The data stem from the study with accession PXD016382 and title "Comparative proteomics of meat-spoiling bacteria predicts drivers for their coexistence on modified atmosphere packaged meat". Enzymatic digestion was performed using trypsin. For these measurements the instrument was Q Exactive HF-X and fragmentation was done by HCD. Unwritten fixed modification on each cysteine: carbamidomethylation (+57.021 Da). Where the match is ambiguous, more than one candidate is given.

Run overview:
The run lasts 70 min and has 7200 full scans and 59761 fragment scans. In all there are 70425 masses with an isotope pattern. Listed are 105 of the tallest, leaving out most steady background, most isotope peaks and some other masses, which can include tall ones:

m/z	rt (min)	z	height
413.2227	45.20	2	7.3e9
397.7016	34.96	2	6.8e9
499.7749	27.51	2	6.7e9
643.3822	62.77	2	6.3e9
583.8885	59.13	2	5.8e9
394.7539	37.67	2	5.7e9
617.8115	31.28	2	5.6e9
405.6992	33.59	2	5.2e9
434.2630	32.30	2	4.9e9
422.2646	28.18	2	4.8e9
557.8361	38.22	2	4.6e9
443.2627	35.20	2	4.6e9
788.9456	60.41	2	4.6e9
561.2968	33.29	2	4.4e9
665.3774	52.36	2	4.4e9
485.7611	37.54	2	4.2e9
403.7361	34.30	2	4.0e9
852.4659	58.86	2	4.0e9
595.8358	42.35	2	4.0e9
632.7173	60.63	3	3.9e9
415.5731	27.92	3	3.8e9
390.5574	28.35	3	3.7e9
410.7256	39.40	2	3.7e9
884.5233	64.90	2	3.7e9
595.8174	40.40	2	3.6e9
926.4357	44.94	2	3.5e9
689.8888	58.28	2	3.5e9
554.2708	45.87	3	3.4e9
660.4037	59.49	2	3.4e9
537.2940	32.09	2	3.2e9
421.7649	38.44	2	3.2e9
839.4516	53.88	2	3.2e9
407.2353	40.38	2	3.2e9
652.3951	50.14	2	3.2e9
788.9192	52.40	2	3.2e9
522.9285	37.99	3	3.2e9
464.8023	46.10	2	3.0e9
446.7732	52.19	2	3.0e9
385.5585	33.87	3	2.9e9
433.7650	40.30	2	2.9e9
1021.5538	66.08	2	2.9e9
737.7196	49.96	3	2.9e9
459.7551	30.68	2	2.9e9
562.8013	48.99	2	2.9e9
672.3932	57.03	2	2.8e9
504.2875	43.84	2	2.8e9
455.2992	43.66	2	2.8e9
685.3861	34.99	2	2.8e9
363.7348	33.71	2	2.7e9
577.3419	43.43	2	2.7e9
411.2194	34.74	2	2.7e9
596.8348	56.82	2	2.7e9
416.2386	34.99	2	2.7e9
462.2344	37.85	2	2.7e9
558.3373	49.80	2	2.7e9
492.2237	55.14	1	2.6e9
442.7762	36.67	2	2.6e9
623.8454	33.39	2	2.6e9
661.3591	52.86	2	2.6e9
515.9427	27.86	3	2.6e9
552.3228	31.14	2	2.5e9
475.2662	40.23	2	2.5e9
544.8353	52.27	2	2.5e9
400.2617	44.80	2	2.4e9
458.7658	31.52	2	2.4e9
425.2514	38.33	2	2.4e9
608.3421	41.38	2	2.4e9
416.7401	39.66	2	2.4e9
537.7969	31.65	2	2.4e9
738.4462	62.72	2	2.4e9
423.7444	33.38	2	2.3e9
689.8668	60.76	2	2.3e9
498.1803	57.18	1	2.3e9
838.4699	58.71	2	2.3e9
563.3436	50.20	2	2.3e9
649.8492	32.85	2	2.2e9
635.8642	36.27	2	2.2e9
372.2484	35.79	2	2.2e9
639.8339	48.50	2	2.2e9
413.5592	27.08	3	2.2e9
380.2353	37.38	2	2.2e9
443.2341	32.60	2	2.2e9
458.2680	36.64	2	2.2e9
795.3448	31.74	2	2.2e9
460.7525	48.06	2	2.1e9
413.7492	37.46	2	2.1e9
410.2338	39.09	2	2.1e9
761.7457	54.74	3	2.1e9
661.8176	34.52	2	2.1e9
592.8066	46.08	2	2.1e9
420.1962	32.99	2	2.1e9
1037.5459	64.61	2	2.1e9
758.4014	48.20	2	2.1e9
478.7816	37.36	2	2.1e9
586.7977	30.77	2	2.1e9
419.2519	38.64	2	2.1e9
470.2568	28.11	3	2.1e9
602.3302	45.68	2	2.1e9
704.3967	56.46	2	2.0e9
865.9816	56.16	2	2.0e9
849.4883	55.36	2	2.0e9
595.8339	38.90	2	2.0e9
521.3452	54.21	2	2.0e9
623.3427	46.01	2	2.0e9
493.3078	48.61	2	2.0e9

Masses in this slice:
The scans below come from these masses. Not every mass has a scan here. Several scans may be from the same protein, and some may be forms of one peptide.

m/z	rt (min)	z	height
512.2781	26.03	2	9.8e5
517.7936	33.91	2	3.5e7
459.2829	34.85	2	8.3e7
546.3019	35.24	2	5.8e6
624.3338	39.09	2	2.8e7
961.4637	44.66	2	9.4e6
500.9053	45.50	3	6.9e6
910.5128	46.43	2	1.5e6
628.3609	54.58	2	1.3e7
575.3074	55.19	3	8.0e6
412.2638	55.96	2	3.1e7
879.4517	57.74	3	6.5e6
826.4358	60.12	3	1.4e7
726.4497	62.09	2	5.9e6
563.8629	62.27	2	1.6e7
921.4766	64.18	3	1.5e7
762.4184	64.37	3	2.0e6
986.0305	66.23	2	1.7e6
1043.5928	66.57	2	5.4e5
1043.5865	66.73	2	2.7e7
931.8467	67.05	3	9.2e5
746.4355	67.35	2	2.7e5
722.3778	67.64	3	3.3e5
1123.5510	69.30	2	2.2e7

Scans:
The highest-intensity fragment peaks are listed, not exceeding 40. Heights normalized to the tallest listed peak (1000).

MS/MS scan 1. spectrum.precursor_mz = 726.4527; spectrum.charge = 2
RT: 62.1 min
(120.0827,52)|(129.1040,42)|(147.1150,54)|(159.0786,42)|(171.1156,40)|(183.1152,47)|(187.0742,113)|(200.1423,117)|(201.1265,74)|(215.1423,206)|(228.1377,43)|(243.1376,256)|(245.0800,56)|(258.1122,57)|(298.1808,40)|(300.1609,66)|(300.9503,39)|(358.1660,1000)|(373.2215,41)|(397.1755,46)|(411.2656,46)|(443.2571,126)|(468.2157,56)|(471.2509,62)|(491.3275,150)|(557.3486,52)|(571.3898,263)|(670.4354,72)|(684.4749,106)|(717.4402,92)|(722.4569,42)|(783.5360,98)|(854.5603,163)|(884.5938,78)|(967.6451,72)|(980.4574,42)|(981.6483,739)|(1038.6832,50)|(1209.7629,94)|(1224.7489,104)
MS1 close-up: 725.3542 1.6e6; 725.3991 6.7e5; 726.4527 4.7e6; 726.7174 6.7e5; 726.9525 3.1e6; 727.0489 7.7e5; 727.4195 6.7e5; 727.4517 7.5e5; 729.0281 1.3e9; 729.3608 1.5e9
Rank 1: LEDLPTVLPTLLK [0.99]
Protein: Oxidoreductase (CNY62_03560, A0A1D2LPR6)
Matched peaks:
mz,ion
129.1040,y1-H2O+
147.1150,y1+
183.1152,int(TV-H2O)
201.1265,int(TV)
215.1423,a2+
243.1376,b2+
245.0800,int(ED)
298.1808,int(PTV)
358.1660,b3+
411.2656,int(LPTV)
443.2571,a4+
471.2509,b4+
491.3275,y9++
571.3898,y5+
684.4749,y6+
717.4402,precursor-H2O++
884.5938,y8+
981.6483,y9+
1209.7629,y11+
Probably mixed in: QVGEAIAILALTPR (2+), giving b2+ 228.1377, y3+ 373.2215, y5+ 557.3486, y6+ 670.4354, y8+ 854.5603, y9+ 967.6451, y10+ 1038.6832, y12+ 1224.7489

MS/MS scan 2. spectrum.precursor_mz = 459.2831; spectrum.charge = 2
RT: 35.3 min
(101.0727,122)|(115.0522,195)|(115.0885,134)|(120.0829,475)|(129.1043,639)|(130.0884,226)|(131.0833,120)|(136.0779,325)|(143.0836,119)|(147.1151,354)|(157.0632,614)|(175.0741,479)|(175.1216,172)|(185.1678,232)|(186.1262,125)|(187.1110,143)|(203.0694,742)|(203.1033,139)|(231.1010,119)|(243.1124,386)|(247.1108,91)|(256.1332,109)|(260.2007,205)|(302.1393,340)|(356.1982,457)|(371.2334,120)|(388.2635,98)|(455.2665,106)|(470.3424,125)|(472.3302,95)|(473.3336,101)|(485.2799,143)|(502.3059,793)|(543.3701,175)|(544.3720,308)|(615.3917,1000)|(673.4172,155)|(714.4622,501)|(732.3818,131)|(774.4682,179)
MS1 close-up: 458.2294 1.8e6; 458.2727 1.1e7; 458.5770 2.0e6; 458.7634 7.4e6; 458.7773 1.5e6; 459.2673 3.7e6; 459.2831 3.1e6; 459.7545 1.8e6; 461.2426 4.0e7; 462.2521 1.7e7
Rank 1: not identified

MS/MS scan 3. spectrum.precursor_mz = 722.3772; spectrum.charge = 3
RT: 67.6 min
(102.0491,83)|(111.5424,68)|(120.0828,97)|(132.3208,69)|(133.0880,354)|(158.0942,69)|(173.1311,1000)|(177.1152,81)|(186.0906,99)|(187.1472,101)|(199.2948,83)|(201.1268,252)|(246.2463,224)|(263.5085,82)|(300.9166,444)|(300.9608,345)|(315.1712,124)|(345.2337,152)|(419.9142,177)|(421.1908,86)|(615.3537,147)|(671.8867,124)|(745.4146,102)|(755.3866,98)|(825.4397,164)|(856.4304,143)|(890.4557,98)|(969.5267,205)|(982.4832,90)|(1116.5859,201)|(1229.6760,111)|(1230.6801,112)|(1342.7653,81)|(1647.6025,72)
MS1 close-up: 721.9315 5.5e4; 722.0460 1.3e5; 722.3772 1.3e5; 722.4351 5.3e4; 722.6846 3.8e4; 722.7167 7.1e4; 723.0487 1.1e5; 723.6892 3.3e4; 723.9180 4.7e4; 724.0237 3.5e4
Rank 1: SINAECFIIFLTSHADLGR picked at isotope +1 [0.99]
Protein: DNA-binding response regulator (CNY62_09160, A0A1D2KXN5)
Matched peaks:
mz,ion
120.0828,F immonium
158.0942,y1-NH3+
173.1311,a2+
186.0906,int(NA)
201.1268,b2+
315.1712,b3+
345.2337,y3+
615.3537,y11++
671.8867,y12++
745.4146,y13++
755.3866,y7+
825.4397,y14++
856.4304,y8+
969.5267,y9+
982.4832,y17++
1116.5859,y10+
1229.6760,y11+
1230.6801,y11+ 13C
1342.7653,y12+

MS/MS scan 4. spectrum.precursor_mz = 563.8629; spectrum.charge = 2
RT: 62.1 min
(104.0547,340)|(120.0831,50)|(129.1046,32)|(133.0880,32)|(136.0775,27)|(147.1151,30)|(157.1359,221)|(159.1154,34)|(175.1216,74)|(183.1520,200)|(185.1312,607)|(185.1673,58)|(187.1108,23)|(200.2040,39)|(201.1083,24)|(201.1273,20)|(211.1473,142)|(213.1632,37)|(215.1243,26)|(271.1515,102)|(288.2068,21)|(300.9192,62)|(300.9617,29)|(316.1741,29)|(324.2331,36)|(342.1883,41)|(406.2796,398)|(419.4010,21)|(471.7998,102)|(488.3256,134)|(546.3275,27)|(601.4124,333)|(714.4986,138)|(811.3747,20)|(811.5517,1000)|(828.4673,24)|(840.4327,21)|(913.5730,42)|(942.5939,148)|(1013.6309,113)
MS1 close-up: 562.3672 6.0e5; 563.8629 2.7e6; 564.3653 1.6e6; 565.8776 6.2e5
Rank 1: IAMPILTVLR [0.99]
Protein: DoxX family protein (BTBSAS_100003, A0A2X0QCK2)
Matched peaks:
mz,ion
104.0547,M immonium
157.1359,a2+
175.1216,y1+
183.1520,int(PI-CO)
185.1312,b2+
185.1673,int(VL-CO)
201.1273,int(TV)
211.1473,int(PI)
213.1632,int(VL)
288.2068,y2+
316.1741,b3+
324.2331,int(PIL)
342.1883,int(MPI)
406.2796,y7++
471.7998,y8++
488.3256,y4+
601.4124,y5+
714.4986,y6+
811.5517,y7+
942.5939,y8+
1013.6309,y9+

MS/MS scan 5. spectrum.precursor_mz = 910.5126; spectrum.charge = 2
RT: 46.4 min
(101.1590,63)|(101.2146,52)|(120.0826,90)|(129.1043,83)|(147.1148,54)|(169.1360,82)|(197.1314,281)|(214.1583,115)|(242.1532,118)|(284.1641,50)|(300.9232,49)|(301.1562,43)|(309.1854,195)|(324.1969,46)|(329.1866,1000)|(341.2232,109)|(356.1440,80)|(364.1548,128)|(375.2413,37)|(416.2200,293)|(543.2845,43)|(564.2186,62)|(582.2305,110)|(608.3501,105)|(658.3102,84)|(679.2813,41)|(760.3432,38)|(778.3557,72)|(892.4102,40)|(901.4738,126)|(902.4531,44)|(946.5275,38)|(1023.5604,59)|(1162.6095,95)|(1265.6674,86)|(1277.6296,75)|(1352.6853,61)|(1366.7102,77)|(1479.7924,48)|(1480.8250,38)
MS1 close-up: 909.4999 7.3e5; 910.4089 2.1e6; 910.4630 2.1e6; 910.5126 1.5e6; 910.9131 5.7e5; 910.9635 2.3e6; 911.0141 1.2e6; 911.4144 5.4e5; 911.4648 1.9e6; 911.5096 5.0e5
Rank 1: QIVLTNQSQSIGYQIK [0.90]
Protein: DNA-binding response regulator (CNY62_09160, A0A1D2KXN5)
Matched peaks:
mz,ion
129.1043,y1-H2O+
147.1148,y1+
214.1583,a2+
242.1532,b2+
324.1969,b3-NH3+
341.2232,b3+
608.3501,y5+
1023.5604,y9+
1265.6674,y11+
1366.7102,y12+
1479.7924,y13+
Probably mixed in: KGDELDSEEELTVLSR (2+), giving b3+ 301.1562, y3+ 375.2413, b5+ 543.2845, b6+ 658.3102, y8+ 946.5275, y10+ 1162.6095

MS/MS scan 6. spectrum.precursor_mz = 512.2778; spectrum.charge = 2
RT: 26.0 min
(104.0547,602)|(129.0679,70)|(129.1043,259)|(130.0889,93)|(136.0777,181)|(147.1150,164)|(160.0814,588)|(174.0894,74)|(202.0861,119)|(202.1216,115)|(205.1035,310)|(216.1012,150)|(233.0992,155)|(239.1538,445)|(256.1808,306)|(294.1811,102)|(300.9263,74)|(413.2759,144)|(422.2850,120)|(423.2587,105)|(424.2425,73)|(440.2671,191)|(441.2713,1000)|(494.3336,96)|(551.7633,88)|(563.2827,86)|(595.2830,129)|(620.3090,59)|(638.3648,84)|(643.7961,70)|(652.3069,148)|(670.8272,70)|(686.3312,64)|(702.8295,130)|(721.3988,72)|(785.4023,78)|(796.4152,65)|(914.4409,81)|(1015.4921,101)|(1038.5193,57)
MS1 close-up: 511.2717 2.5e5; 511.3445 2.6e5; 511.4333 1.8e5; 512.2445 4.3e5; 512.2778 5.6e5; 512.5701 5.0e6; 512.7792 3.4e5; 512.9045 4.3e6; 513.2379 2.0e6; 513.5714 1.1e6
Rank 1: LNENIGAHR [0.55]
Protein: Tetratricopeptide repeat protein (CNY62_07200, A0A1D2KDQ4), if the peptide is right
Matched peaks:
mz,ion
796.4152,y7+

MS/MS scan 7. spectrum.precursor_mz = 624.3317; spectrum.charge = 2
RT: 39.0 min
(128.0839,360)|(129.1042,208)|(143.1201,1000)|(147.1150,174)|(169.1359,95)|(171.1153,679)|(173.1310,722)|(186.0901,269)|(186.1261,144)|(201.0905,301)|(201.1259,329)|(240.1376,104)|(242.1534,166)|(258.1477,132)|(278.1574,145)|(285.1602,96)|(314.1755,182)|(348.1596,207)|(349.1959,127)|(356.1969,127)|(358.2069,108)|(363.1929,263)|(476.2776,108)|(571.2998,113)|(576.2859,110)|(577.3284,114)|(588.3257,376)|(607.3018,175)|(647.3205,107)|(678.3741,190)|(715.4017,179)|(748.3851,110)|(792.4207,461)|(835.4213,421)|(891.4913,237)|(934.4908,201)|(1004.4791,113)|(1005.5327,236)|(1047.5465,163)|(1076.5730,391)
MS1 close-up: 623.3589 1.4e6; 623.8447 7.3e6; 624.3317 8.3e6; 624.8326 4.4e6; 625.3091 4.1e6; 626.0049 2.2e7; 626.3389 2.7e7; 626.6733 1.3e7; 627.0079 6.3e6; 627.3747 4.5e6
Rank 1: AEIVSATQAAMR [0.99]
Protein: Isoprenyl transferase (CNY62_12635, A0A1D2LV28)
Matched peaks:
mz,ion
201.0905,b2+
314.1755,b3+
748.3851,y7+
835.4213,y8+
934.4908,y9+
Probably mixed in: AVANVNTTISEK (2+), giving y1+ 147.1150, b2+ 171.1153, b3+ 242.1534, b4+ 356.1969, y3+ 363.1929, y4+ 476.2776, y5+ 577.3284, y6+ 678.3741, y7+ 792.4207, y8+ 891.4913, y9+ 1005.5327, y10+ 1076.5730

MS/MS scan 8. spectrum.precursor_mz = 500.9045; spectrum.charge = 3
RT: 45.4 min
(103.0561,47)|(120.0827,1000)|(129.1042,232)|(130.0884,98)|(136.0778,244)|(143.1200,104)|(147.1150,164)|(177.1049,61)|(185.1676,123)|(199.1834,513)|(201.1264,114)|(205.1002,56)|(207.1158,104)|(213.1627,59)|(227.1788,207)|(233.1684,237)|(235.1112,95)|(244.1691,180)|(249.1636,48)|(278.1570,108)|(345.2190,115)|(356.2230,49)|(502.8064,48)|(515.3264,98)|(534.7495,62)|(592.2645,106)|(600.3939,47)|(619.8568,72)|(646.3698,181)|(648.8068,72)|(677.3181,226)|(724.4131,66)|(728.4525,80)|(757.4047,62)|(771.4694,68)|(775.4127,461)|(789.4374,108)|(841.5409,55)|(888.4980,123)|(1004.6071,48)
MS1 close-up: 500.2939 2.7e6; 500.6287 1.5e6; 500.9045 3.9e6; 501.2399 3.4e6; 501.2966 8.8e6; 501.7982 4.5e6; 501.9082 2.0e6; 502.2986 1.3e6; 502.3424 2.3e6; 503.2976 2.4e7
Rank 1: FGIDDFNREEMK [0.99]
Protein: Phage tail protein (CNY62_12185, A0A1D2L615)
Matched peaks:
mz,ion
120.0827,F immonium
129.1042,y1-H2O+
130.0884,y1-NH3+
147.1150,y1+
177.1049,a2+
205.1002,b2+
278.1570,y2+
534.7495,y8++
592.2645,y9++
648.8068,y10++
677.3181,y11++
Probably mixed in: LLEMGITPK (2+), giving b2+ 227.1788, y2+ 244.1691, y3+ 345.2190, b3+ 356.2230, y5+ 515.3264, y6+ 646.3698, y7+ 775.4127, y8+ 888.4980

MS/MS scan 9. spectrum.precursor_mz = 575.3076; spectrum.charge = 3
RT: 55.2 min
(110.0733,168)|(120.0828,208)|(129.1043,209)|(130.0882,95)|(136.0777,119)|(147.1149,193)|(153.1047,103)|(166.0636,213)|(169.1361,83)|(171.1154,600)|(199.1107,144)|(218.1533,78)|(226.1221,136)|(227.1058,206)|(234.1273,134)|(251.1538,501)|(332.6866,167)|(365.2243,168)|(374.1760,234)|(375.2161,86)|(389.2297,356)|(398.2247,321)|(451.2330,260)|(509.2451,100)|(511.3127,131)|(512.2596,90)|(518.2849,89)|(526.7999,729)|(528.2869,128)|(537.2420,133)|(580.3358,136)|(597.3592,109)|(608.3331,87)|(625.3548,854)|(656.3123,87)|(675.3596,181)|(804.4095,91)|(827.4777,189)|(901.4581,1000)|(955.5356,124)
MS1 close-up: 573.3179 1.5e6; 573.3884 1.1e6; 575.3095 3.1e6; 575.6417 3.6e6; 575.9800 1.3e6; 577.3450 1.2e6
Rank 1: IHFLNPTPEFYFAK [0.99]
Protein: Tetratricopeptide repeat protein (CNY62_07200, A0A1D2KDQ4)
Matched peaks:
mz,ion
110.0733,H immonium
120.0828,F immonium
129.1043,y1-H2O+
130.0882,y1-NH3+
136.0777,Y immonium
147.1149,y1+
171.1154,int(PT-CO)
199.1107,int(PT)
218.1533,y2+
227.1058,int(PE)
251.1538,b2+
365.2243,y3+
374.1760,int(PEF)
398.2247,b3+
451.2330,y7++
511.3127,b4+
528.2869,y4+
537.2420,int(PEFY)
597.3592,a5+
608.3331,b5-NH3+
625.3548,b5+
675.3596,y5+
804.4095,y6+
901.4581,y7+

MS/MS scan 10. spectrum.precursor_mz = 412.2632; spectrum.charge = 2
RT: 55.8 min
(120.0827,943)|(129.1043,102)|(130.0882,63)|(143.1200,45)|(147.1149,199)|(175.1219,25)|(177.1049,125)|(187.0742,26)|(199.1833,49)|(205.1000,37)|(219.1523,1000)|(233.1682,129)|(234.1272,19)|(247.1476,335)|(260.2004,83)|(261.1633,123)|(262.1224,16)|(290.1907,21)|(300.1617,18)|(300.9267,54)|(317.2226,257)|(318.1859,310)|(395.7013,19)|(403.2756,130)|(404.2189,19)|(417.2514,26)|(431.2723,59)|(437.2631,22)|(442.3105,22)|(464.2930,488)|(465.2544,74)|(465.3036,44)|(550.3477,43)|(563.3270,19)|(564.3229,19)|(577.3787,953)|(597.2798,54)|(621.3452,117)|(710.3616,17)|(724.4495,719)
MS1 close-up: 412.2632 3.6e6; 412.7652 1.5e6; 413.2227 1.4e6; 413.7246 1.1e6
Rank 1: VFIFGIK [0.99]
Protein: Phage protein (CNY62_01480, A0A1D2LQH7)
Matched peaks:
mz,ion
120.0827,F immonium
129.1043,y1-H2O+
130.0882,y1-NH3+
147.1149,y1+
177.1049,int(FG-CO)
205.1000,int(FG)
219.1523,a2+
233.1682,int(FI-CO)
247.1476,b2+
260.2004,y2+
261.1633,int(FI)
317.2226,y3+
318.1859,int(IFG)
431.2723,int(IFGI)
464.2930,y4+
465.2544,int(FIFG)
564.3229,b5+
577.3787,y5+
724.4495,y6+

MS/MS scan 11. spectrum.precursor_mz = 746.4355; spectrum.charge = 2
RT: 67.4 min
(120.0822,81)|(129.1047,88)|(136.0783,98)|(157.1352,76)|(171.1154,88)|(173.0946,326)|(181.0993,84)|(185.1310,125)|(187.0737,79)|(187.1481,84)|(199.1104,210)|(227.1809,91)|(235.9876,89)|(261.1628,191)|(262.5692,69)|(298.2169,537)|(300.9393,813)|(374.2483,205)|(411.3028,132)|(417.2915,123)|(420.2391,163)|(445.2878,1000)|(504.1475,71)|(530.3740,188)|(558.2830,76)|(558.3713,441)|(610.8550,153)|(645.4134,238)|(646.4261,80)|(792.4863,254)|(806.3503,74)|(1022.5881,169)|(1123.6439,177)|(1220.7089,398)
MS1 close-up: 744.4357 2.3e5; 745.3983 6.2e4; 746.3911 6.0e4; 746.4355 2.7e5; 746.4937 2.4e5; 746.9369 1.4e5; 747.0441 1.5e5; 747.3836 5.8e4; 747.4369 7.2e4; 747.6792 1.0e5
Rank 1: TAVPTMVFPFILR [0.99]
Protein: Oxidoreductase (CNY62_03560, A0A1D2LPR6)
Matched peaks:
mz,ion
120.0822,F immonium
173.0946,b2+
374.2483,int(FIL)
610.8550,y10++
645.4134,y5+
792.4863,y6+
1022.5881,y8+
1123.6439,y9+
1220.7089,y10+

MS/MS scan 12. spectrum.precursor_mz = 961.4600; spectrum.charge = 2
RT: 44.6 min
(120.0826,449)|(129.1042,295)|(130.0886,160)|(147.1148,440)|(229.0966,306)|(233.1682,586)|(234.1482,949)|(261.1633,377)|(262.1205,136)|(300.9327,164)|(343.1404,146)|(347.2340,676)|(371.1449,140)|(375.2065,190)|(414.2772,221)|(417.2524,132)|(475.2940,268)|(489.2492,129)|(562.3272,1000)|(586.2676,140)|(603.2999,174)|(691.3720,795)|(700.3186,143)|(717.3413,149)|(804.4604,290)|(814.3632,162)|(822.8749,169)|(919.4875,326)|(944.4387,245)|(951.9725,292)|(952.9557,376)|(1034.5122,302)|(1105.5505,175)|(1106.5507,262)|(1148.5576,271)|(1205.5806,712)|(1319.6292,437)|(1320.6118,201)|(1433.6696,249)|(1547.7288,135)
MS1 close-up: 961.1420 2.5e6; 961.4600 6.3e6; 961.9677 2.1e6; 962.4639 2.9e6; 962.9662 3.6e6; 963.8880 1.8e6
Rank 1: LFNNNNGNDDIESQLSK [0.99]
Protein: Isoprenyl transferase (CNY62_12635, A0A1D2LV28)
Matched peaks:
mz,ion
120.0826,F immonium
129.1042,y1-H2O+
130.0886,y1-NH3+
147.1148,y1+
229.0966,int(NN)
233.1682,a2+
234.1482,y2+
261.1633,b2+
262.1205,int(FN)
343.1404,int(NNN)
347.2340,y3+
375.2065,b3+
475.2940,y4+
489.2492,b4+
562.3272,y5+
586.2676,b5-NH3+
603.2999,b5+
691.3720,y6+
700.3186,b6-NH3+
717.3413,b6+
804.4604,y7+
822.8749,y15-NH3++
919.4875,y8+
952.9557,precursor-NH3++
1034.5122,y9+
1148.5576,y10+
1205.5806,y11+
1319.6292,y12+
1433.6696,y13+

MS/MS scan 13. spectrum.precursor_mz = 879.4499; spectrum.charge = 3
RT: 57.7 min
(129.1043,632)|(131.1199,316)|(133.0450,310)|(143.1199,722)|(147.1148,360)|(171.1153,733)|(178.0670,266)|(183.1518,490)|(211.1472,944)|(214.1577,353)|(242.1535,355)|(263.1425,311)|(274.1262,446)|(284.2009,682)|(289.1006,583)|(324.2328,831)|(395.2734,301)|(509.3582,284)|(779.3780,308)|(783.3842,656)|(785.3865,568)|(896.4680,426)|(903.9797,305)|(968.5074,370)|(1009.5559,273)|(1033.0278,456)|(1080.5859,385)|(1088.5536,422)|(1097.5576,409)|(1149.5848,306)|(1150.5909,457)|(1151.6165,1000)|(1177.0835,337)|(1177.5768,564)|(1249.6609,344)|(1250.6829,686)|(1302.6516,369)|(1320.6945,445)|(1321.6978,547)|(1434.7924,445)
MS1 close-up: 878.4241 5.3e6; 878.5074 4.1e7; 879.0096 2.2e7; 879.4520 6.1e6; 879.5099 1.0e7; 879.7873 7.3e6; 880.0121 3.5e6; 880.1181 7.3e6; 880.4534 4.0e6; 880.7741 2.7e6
Rank 1: GIICQEEDQEALVAALLHENQQK [0.99]
Protein: Tetratricopeptide repeat protein (CNY62_07200, A0A1D2KDQ4)
Matched peaks:
mz,ion
129.1043,y1-H2O+
133.0450,C(cam) immonium
143.1199,a2+
147.1148,y1+
171.1153,b2+
242.1535,int(VAA)
284.2009,b3+
783.3842,y6+
896.4680,y7+
903.9797,y16++
968.5074,y17++
1009.5559,y8+
1033.0278,y18++
1080.5859,y9+
1088.5536,y19-NH3++
1151.6165,y10+
1177.0835,y20++
1177.5768,y20++ 13C

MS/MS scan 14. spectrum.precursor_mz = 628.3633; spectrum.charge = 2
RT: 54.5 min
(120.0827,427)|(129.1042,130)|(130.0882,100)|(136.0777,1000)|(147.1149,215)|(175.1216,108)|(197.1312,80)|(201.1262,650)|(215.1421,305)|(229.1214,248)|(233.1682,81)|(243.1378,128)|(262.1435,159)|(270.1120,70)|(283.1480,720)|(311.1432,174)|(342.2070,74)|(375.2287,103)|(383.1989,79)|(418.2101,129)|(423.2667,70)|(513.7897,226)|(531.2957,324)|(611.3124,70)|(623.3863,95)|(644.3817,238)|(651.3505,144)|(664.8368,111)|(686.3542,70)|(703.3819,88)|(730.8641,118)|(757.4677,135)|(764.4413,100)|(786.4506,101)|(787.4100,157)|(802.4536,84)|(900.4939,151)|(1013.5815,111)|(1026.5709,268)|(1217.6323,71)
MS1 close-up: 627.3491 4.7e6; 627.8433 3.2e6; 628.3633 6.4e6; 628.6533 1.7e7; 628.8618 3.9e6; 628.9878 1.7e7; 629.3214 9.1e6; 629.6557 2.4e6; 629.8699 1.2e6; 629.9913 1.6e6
Rank 1: ELLNYSLYIK [0.90]
Protein: Phage tail protein (CNY62_12185, A0A1D2L615)
Matched peaks:
mz,ion
129.1042,y1-H2O+
130.0882,y1-NH3+
136.0777,Y immonium
147.1149,y1+
215.1421,a2+
243.1378,b2+
423.2667,y3+
623.3863,y5+
786.4506,y6+
900.4939,y7+
1013.5815,y8+
Probably mixed in: IDILVATDVAAR (2+), giving y1+ 175.1216, b2+ 229.1214, b3+ 342.2070, y5+ 531.2957, y7+ 703.3819, y8+ 802.4536

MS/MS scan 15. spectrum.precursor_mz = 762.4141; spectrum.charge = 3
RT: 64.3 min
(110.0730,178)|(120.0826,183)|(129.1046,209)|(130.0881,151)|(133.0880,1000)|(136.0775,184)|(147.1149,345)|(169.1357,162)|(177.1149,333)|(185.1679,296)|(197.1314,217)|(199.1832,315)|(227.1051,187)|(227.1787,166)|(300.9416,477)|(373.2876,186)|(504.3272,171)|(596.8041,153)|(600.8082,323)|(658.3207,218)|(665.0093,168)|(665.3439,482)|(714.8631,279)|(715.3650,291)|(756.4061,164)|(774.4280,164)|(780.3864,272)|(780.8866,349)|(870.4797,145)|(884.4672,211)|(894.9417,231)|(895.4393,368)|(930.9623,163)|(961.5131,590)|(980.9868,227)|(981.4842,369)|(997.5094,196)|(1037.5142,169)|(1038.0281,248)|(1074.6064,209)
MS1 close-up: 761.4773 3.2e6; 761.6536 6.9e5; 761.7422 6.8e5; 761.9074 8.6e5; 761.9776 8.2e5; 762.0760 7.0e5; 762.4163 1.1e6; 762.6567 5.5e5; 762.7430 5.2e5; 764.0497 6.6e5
Rank 1: no confident match

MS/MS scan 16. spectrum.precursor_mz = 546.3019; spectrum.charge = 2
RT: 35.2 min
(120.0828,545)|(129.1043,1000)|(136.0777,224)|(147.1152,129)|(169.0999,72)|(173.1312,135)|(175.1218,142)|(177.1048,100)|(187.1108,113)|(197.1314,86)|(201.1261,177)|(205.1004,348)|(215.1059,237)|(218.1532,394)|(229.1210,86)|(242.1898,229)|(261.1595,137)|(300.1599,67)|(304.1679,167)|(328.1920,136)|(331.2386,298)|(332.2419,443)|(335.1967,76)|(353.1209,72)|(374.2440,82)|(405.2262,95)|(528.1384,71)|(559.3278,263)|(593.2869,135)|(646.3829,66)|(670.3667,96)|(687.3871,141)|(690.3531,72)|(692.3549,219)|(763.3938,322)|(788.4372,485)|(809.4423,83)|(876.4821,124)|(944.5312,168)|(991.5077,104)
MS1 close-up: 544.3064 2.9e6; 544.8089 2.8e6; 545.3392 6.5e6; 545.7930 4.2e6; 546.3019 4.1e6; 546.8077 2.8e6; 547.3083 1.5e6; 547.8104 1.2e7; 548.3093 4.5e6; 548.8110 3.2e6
Rank 1: FGVTQGQLNK [0.99]
Protein: Tetratricopeptide repeat protein (CNY62_07200, A0A1D2KDQ4)
Matched peaks:
mz,ion
120.0828,F immonium
129.1043,y1-H2O+
147.1152,y1+
177.1048,a2+
205.1004,b2+
261.1595,y2+
304.1679,b3+
374.2440,y3+
559.3278,y5+
670.3667,y6-NH3+
687.3871,y6+
788.4372,y7+
944.5312,y9+
Probably mixed in: VDIAVEETSK (2+), giving b2+ 215.1059, b3+ 328.1920, y3+ 335.1967, y5+ 593.2869, y6+ 692.3549, y7+ 763.3938, y8+ 876.4821, y9+ 991.5077

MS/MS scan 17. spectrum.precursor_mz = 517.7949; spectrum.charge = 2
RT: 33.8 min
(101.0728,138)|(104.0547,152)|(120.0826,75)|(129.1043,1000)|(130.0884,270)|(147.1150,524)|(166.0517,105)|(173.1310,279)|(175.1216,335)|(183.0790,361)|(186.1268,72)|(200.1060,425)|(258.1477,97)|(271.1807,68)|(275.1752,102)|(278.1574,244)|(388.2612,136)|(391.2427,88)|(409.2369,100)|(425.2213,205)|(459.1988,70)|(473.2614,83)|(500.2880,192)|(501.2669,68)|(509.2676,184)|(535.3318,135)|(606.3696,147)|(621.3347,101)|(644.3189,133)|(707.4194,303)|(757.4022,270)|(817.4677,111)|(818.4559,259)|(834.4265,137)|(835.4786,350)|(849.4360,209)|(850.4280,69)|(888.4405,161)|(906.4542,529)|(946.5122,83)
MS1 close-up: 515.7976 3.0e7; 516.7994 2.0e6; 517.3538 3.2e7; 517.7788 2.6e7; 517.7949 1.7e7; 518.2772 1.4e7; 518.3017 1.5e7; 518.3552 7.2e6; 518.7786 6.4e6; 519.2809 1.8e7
Rank 1: AQQTAFLQK [0.99]
Protein: Oxidoreductase (CNY62_03560, A0A1D2LPR6)
Matched peaks:
mz,ion
101.0728,Q immonium
120.0826,F immonium
129.1043,y1-H2O+
130.0884,y1-NH3+
147.1150,y1+
183.0790,b2-NH3+
200.1060,b2+
258.1477,y2-NH3+
275.1752,y2+
388.2612,y3+
409.2369,y7-H2O++
535.3318,y4+
606.3696,y5+
707.4194,y6+
817.4677,y7-H2O+
818.4559,y7-NH3+
835.4786,y7+
946.5122,y8-NH3+
Probably mixed in: KGPMTEIMK (2+), giving b2+ 186.1268, y2+ 278.1574, y3+ 391.2427, y5+ 621.3347, b6+ 644.3189, b7+ 757.4022, y7+ 849.4360, b8+ 888.4405, y8+ 906.4542

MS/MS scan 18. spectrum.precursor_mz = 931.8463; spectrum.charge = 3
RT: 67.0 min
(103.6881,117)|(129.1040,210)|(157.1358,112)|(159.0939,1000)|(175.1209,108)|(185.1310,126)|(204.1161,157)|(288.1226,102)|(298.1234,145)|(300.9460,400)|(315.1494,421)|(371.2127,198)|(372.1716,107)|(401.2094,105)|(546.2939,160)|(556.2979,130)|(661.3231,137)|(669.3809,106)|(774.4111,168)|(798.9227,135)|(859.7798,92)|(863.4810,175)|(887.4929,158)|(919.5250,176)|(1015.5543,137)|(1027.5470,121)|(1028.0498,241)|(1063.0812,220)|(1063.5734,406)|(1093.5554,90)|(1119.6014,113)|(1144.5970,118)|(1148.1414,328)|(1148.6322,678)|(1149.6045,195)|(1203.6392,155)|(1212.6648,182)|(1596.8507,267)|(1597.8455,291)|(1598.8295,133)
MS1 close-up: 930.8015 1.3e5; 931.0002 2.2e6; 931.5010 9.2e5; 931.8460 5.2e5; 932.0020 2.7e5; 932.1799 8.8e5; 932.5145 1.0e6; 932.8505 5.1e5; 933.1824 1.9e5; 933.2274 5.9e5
Rank 1: ALWQGLATDLKPQNLEQLIDEEIR [0.99]
Protein: Oxidoreductase (CNY62_03560, A0A1D2LPR6)
Matched peaks:
mz,ion
157.1358,a2+
159.0939,W immonium
175.1209,y1+
185.1310,b2+
288.1226,int(ATD)
315.1494,int(WQ)
371.2127,b3+
372.1716,int(WQG)
401.2094,int(LATD)
546.2939,y4+
556.2979,b5+
661.3231,y5+
669.3809,b6+
774.4111,y6+
798.9227,y13++
887.4929,y7+
919.5250,y15++
1015.5543,y8+
1027.5470,y17++
1028.0498,y17++ 13C
1063.0812,y18++
1063.5734,y18++ 13C
1144.5970,y9+
1203.6392,y21-NH3++
1596.8507,y13+
1597.8455,y13+ 13C

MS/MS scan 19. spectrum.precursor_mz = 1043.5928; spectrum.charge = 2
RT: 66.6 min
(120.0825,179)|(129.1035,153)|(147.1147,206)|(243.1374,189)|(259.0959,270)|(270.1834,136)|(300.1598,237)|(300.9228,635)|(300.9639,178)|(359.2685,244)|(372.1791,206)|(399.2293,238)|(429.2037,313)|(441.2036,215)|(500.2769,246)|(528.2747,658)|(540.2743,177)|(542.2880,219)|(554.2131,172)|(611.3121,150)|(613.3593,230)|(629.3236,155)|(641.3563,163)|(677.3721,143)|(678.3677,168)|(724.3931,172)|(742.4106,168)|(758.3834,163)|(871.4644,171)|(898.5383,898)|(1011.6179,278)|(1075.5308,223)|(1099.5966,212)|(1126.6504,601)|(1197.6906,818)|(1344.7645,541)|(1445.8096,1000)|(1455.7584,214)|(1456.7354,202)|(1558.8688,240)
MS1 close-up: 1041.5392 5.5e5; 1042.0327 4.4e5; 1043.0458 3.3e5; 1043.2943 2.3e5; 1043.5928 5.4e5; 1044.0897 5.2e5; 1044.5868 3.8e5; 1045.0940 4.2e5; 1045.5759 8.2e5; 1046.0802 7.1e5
Rank 1: VGIEEITFADLPVEDVLVK [0.90]
Protein: Oxidoreductase (CNY62_03560, A0A1D2LPR6)
Matched peaks:
mz,ion
120.0825,F immonium
129.1035,a2+
147.1147,y1+
243.1374,int(IE)
259.0959,int(EE)
270.1834,b3+
300.1598,int(GIE)
359.2685,y3+
372.1791,int(IEE)
399.2293,b4+
429.2037,int(GIEE)
441.2036,int(PVED)
500.2769,a5+
528.2747,b5+
540.2743,int(PVEDV)
613.3593,a6+
641.3563,b6+
724.3931,b7-H2O+
742.4106,b7+
871.4644,b8-H2O+
898.5383,y8+
1011.6179,y9+
1075.5308,b10+
1126.6504,y10+
1197.6906,y11+
1344.7645,y12+
1445.8096,y13+
1558.8688,y14+

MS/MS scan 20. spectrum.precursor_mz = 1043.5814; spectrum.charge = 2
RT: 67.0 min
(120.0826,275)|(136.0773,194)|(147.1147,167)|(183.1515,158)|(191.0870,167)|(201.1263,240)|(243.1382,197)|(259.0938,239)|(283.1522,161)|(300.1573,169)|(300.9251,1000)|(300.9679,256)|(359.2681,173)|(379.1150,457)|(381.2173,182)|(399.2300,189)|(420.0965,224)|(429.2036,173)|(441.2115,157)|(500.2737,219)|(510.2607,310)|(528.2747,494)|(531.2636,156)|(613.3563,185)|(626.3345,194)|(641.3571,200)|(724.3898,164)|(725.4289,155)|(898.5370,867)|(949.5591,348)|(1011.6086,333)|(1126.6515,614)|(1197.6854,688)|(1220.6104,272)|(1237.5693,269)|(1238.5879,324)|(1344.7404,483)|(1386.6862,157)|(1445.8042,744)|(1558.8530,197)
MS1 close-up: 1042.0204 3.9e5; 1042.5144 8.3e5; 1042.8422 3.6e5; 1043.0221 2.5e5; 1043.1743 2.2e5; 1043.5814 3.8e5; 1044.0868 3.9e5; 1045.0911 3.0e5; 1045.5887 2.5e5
The same precursor as scan 19 and at about the same time. Recurring here: that scan's y1+, y3+, y8+, y9+, y10+, y11+, y12+ and y13+.
Rank 1: VGIEEITFADLPVEDVLVK [0.99]
Protein: Oxidoreductase (CNY62_03560, A0A1D2LPR6)
Matched peaks:
mz,ion
120.0826,F immonium
147.1147,y1+
243.1382,int(IE)
259.0938,int(EE)
300.1573,int(GIE)
359.2681,y3+
381.2173,b4-H2O+
399.2300,b4+
429.2036,int(GIEE)
500.2737,a5+
510.2607,b5-H2O+
528.2747,b5+
641.3571,b6+
724.3898,b7-H2O+
898.5370,y8+
1011.6086,y9+
1126.6515,y10+
1197.6854,y11+
1344.7404,y12+
1445.8042,y13+

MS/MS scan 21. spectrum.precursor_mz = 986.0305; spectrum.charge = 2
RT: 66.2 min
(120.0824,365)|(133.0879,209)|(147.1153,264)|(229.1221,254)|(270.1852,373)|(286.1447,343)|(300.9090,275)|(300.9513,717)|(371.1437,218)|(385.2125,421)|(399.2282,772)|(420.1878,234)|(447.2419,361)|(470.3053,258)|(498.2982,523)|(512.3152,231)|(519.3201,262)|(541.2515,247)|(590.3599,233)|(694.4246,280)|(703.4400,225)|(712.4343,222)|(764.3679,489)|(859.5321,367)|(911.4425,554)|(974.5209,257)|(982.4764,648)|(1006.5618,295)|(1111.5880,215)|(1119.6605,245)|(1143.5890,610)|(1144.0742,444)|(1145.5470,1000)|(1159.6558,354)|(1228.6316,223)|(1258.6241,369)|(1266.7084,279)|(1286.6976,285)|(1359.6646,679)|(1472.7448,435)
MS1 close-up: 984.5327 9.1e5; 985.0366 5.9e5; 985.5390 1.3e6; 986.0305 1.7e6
Rank 1: LGVEVLTLYAFSTENWK picked at isotope +1 [0.99]
Protein: Isoprenyl transferase (CNY62_12635, A0A1D2LV28)
Matched peaks:
mz,ion
120.0824,F immonium
147.1153,y1+
229.1221,int(VE)
270.1852,b3+
286.1447,int(GVE)
385.2125,int(GVEV)
399.2282,b4+
447.2419,y3+
470.3053,a5+
498.2982,b5+
694.4246,b7-H2O+
712.4343,b7+
764.3679,y6+
911.4425,y7+
982.4764,y8+
1145.5470,y9+
1258.6241,y10+
1359.6646,y11+
1472.7448,y12+

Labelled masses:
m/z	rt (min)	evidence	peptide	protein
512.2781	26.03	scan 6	LNENIGAHR (uncertain)	Tetratricopeptide repeat protein (A0A1D2KDQ4), if the peptide is right
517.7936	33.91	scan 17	AQQTAFLQK	Oxidoreductase (A0A1D2LPR6)
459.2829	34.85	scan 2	unlabelled	-
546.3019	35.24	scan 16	FGVTQGQLNK	Tetratricopeptide repeat protein (A0A1D2KDQ4)
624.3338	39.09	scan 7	AEIVSATQAAMR	Isoprenyl transferase (A0A1D2LV28)
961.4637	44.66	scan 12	LFNNNNGNDDIESQLSK	Isoprenyl transferase (A0A1D2LV28)
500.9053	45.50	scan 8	FGIDDFNREEMK	Phage tail protein (A0A1D2L615)
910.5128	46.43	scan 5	QIVLTNQSQSIGYQIK	DNA-binding response regulator (A0A1D2KXN5)
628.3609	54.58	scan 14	ELLNYSLYIK	Phage tail protein (A0A1D2L615)
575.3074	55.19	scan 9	IHFLNPTPEFYFAK	Tetratricopeptide repeat protein (A0A1D2KDQ4)
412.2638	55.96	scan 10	VFIFGIK	Phage protein (A0A1D2LQH7)
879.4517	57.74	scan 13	GIICQEEDQEALVAALLHENQQK	Tetratricopeptide repeat protein (A0A1D2KDQ4)
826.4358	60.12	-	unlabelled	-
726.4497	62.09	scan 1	LEDLPTVLPTLLK	Oxidoreductase (A0A1D2LPR6)
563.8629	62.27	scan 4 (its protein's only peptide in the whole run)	IAMPILTVLR	DoxX family protein (A0A2X0QCK2) (rests on one peptide)
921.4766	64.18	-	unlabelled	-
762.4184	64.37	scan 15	unlabelled	-
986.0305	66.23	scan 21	LGVEVLTLYAFSTENWK picked at isotope +1	Isoprenyl transferase (A0A1D2LV28)
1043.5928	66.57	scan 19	VGIEEITFADLPVEDVLVK	Oxidoreductase (A0A1D2LPR6)
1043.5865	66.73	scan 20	VGIEEITFADLPVEDVLVK	Oxidoreductase (A0A1D2LPR6)
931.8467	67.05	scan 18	ALWQGLATDLKPQNLEQLIDEEIR	Oxidoreductase (A0A1D2LPR6)
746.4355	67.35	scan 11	TAVPTMVFPFILR	Oxidoreductase (A0A1D2LPR6)
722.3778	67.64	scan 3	SINAECFIIFLTSHADLGR picked at isotope +1	DNA-binding response regulator (A0A1D2KXN5)
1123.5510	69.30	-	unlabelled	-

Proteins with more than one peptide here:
- Scans 1, 11, 17, 18, 19 and 20: 5 peptides of Oxidoreductase (CNY62_03560, A0A1D2LPR6). These scans cover residues 19-37, 185-193, 252-264 and 283-319 of its 330 residues.
- Scans 3 and 5: 2 peptides of DNA-binding response regulator (CNY62_09160, A0A1D2KXN5). These scans cover residues 75-93 and 139-154 of its 248 residues.
- Scans 7, 12 and 21: 3 peptides of Isoprenyl transferase (CNY62_12635, A0A1D2LV28). These scans cover residues 5-21, 67-83 and 156-167 of its 255 residues.
- Scans 8 and 14: 2 peptides of Phage tail protein (CNY62_12185, A0A1D2L615). These scans cover residues 31-42 and 105-114 of its 166 residues.
- Scans 9, 13 and 16: 3 peptides of Tetratricopeptide repeat protein (CNY62_07200, A0A1D2KDQ4). These scans cover residues 9-22, 451-473 and 487-496 of its 505 residues. Scan 6 may belong here too.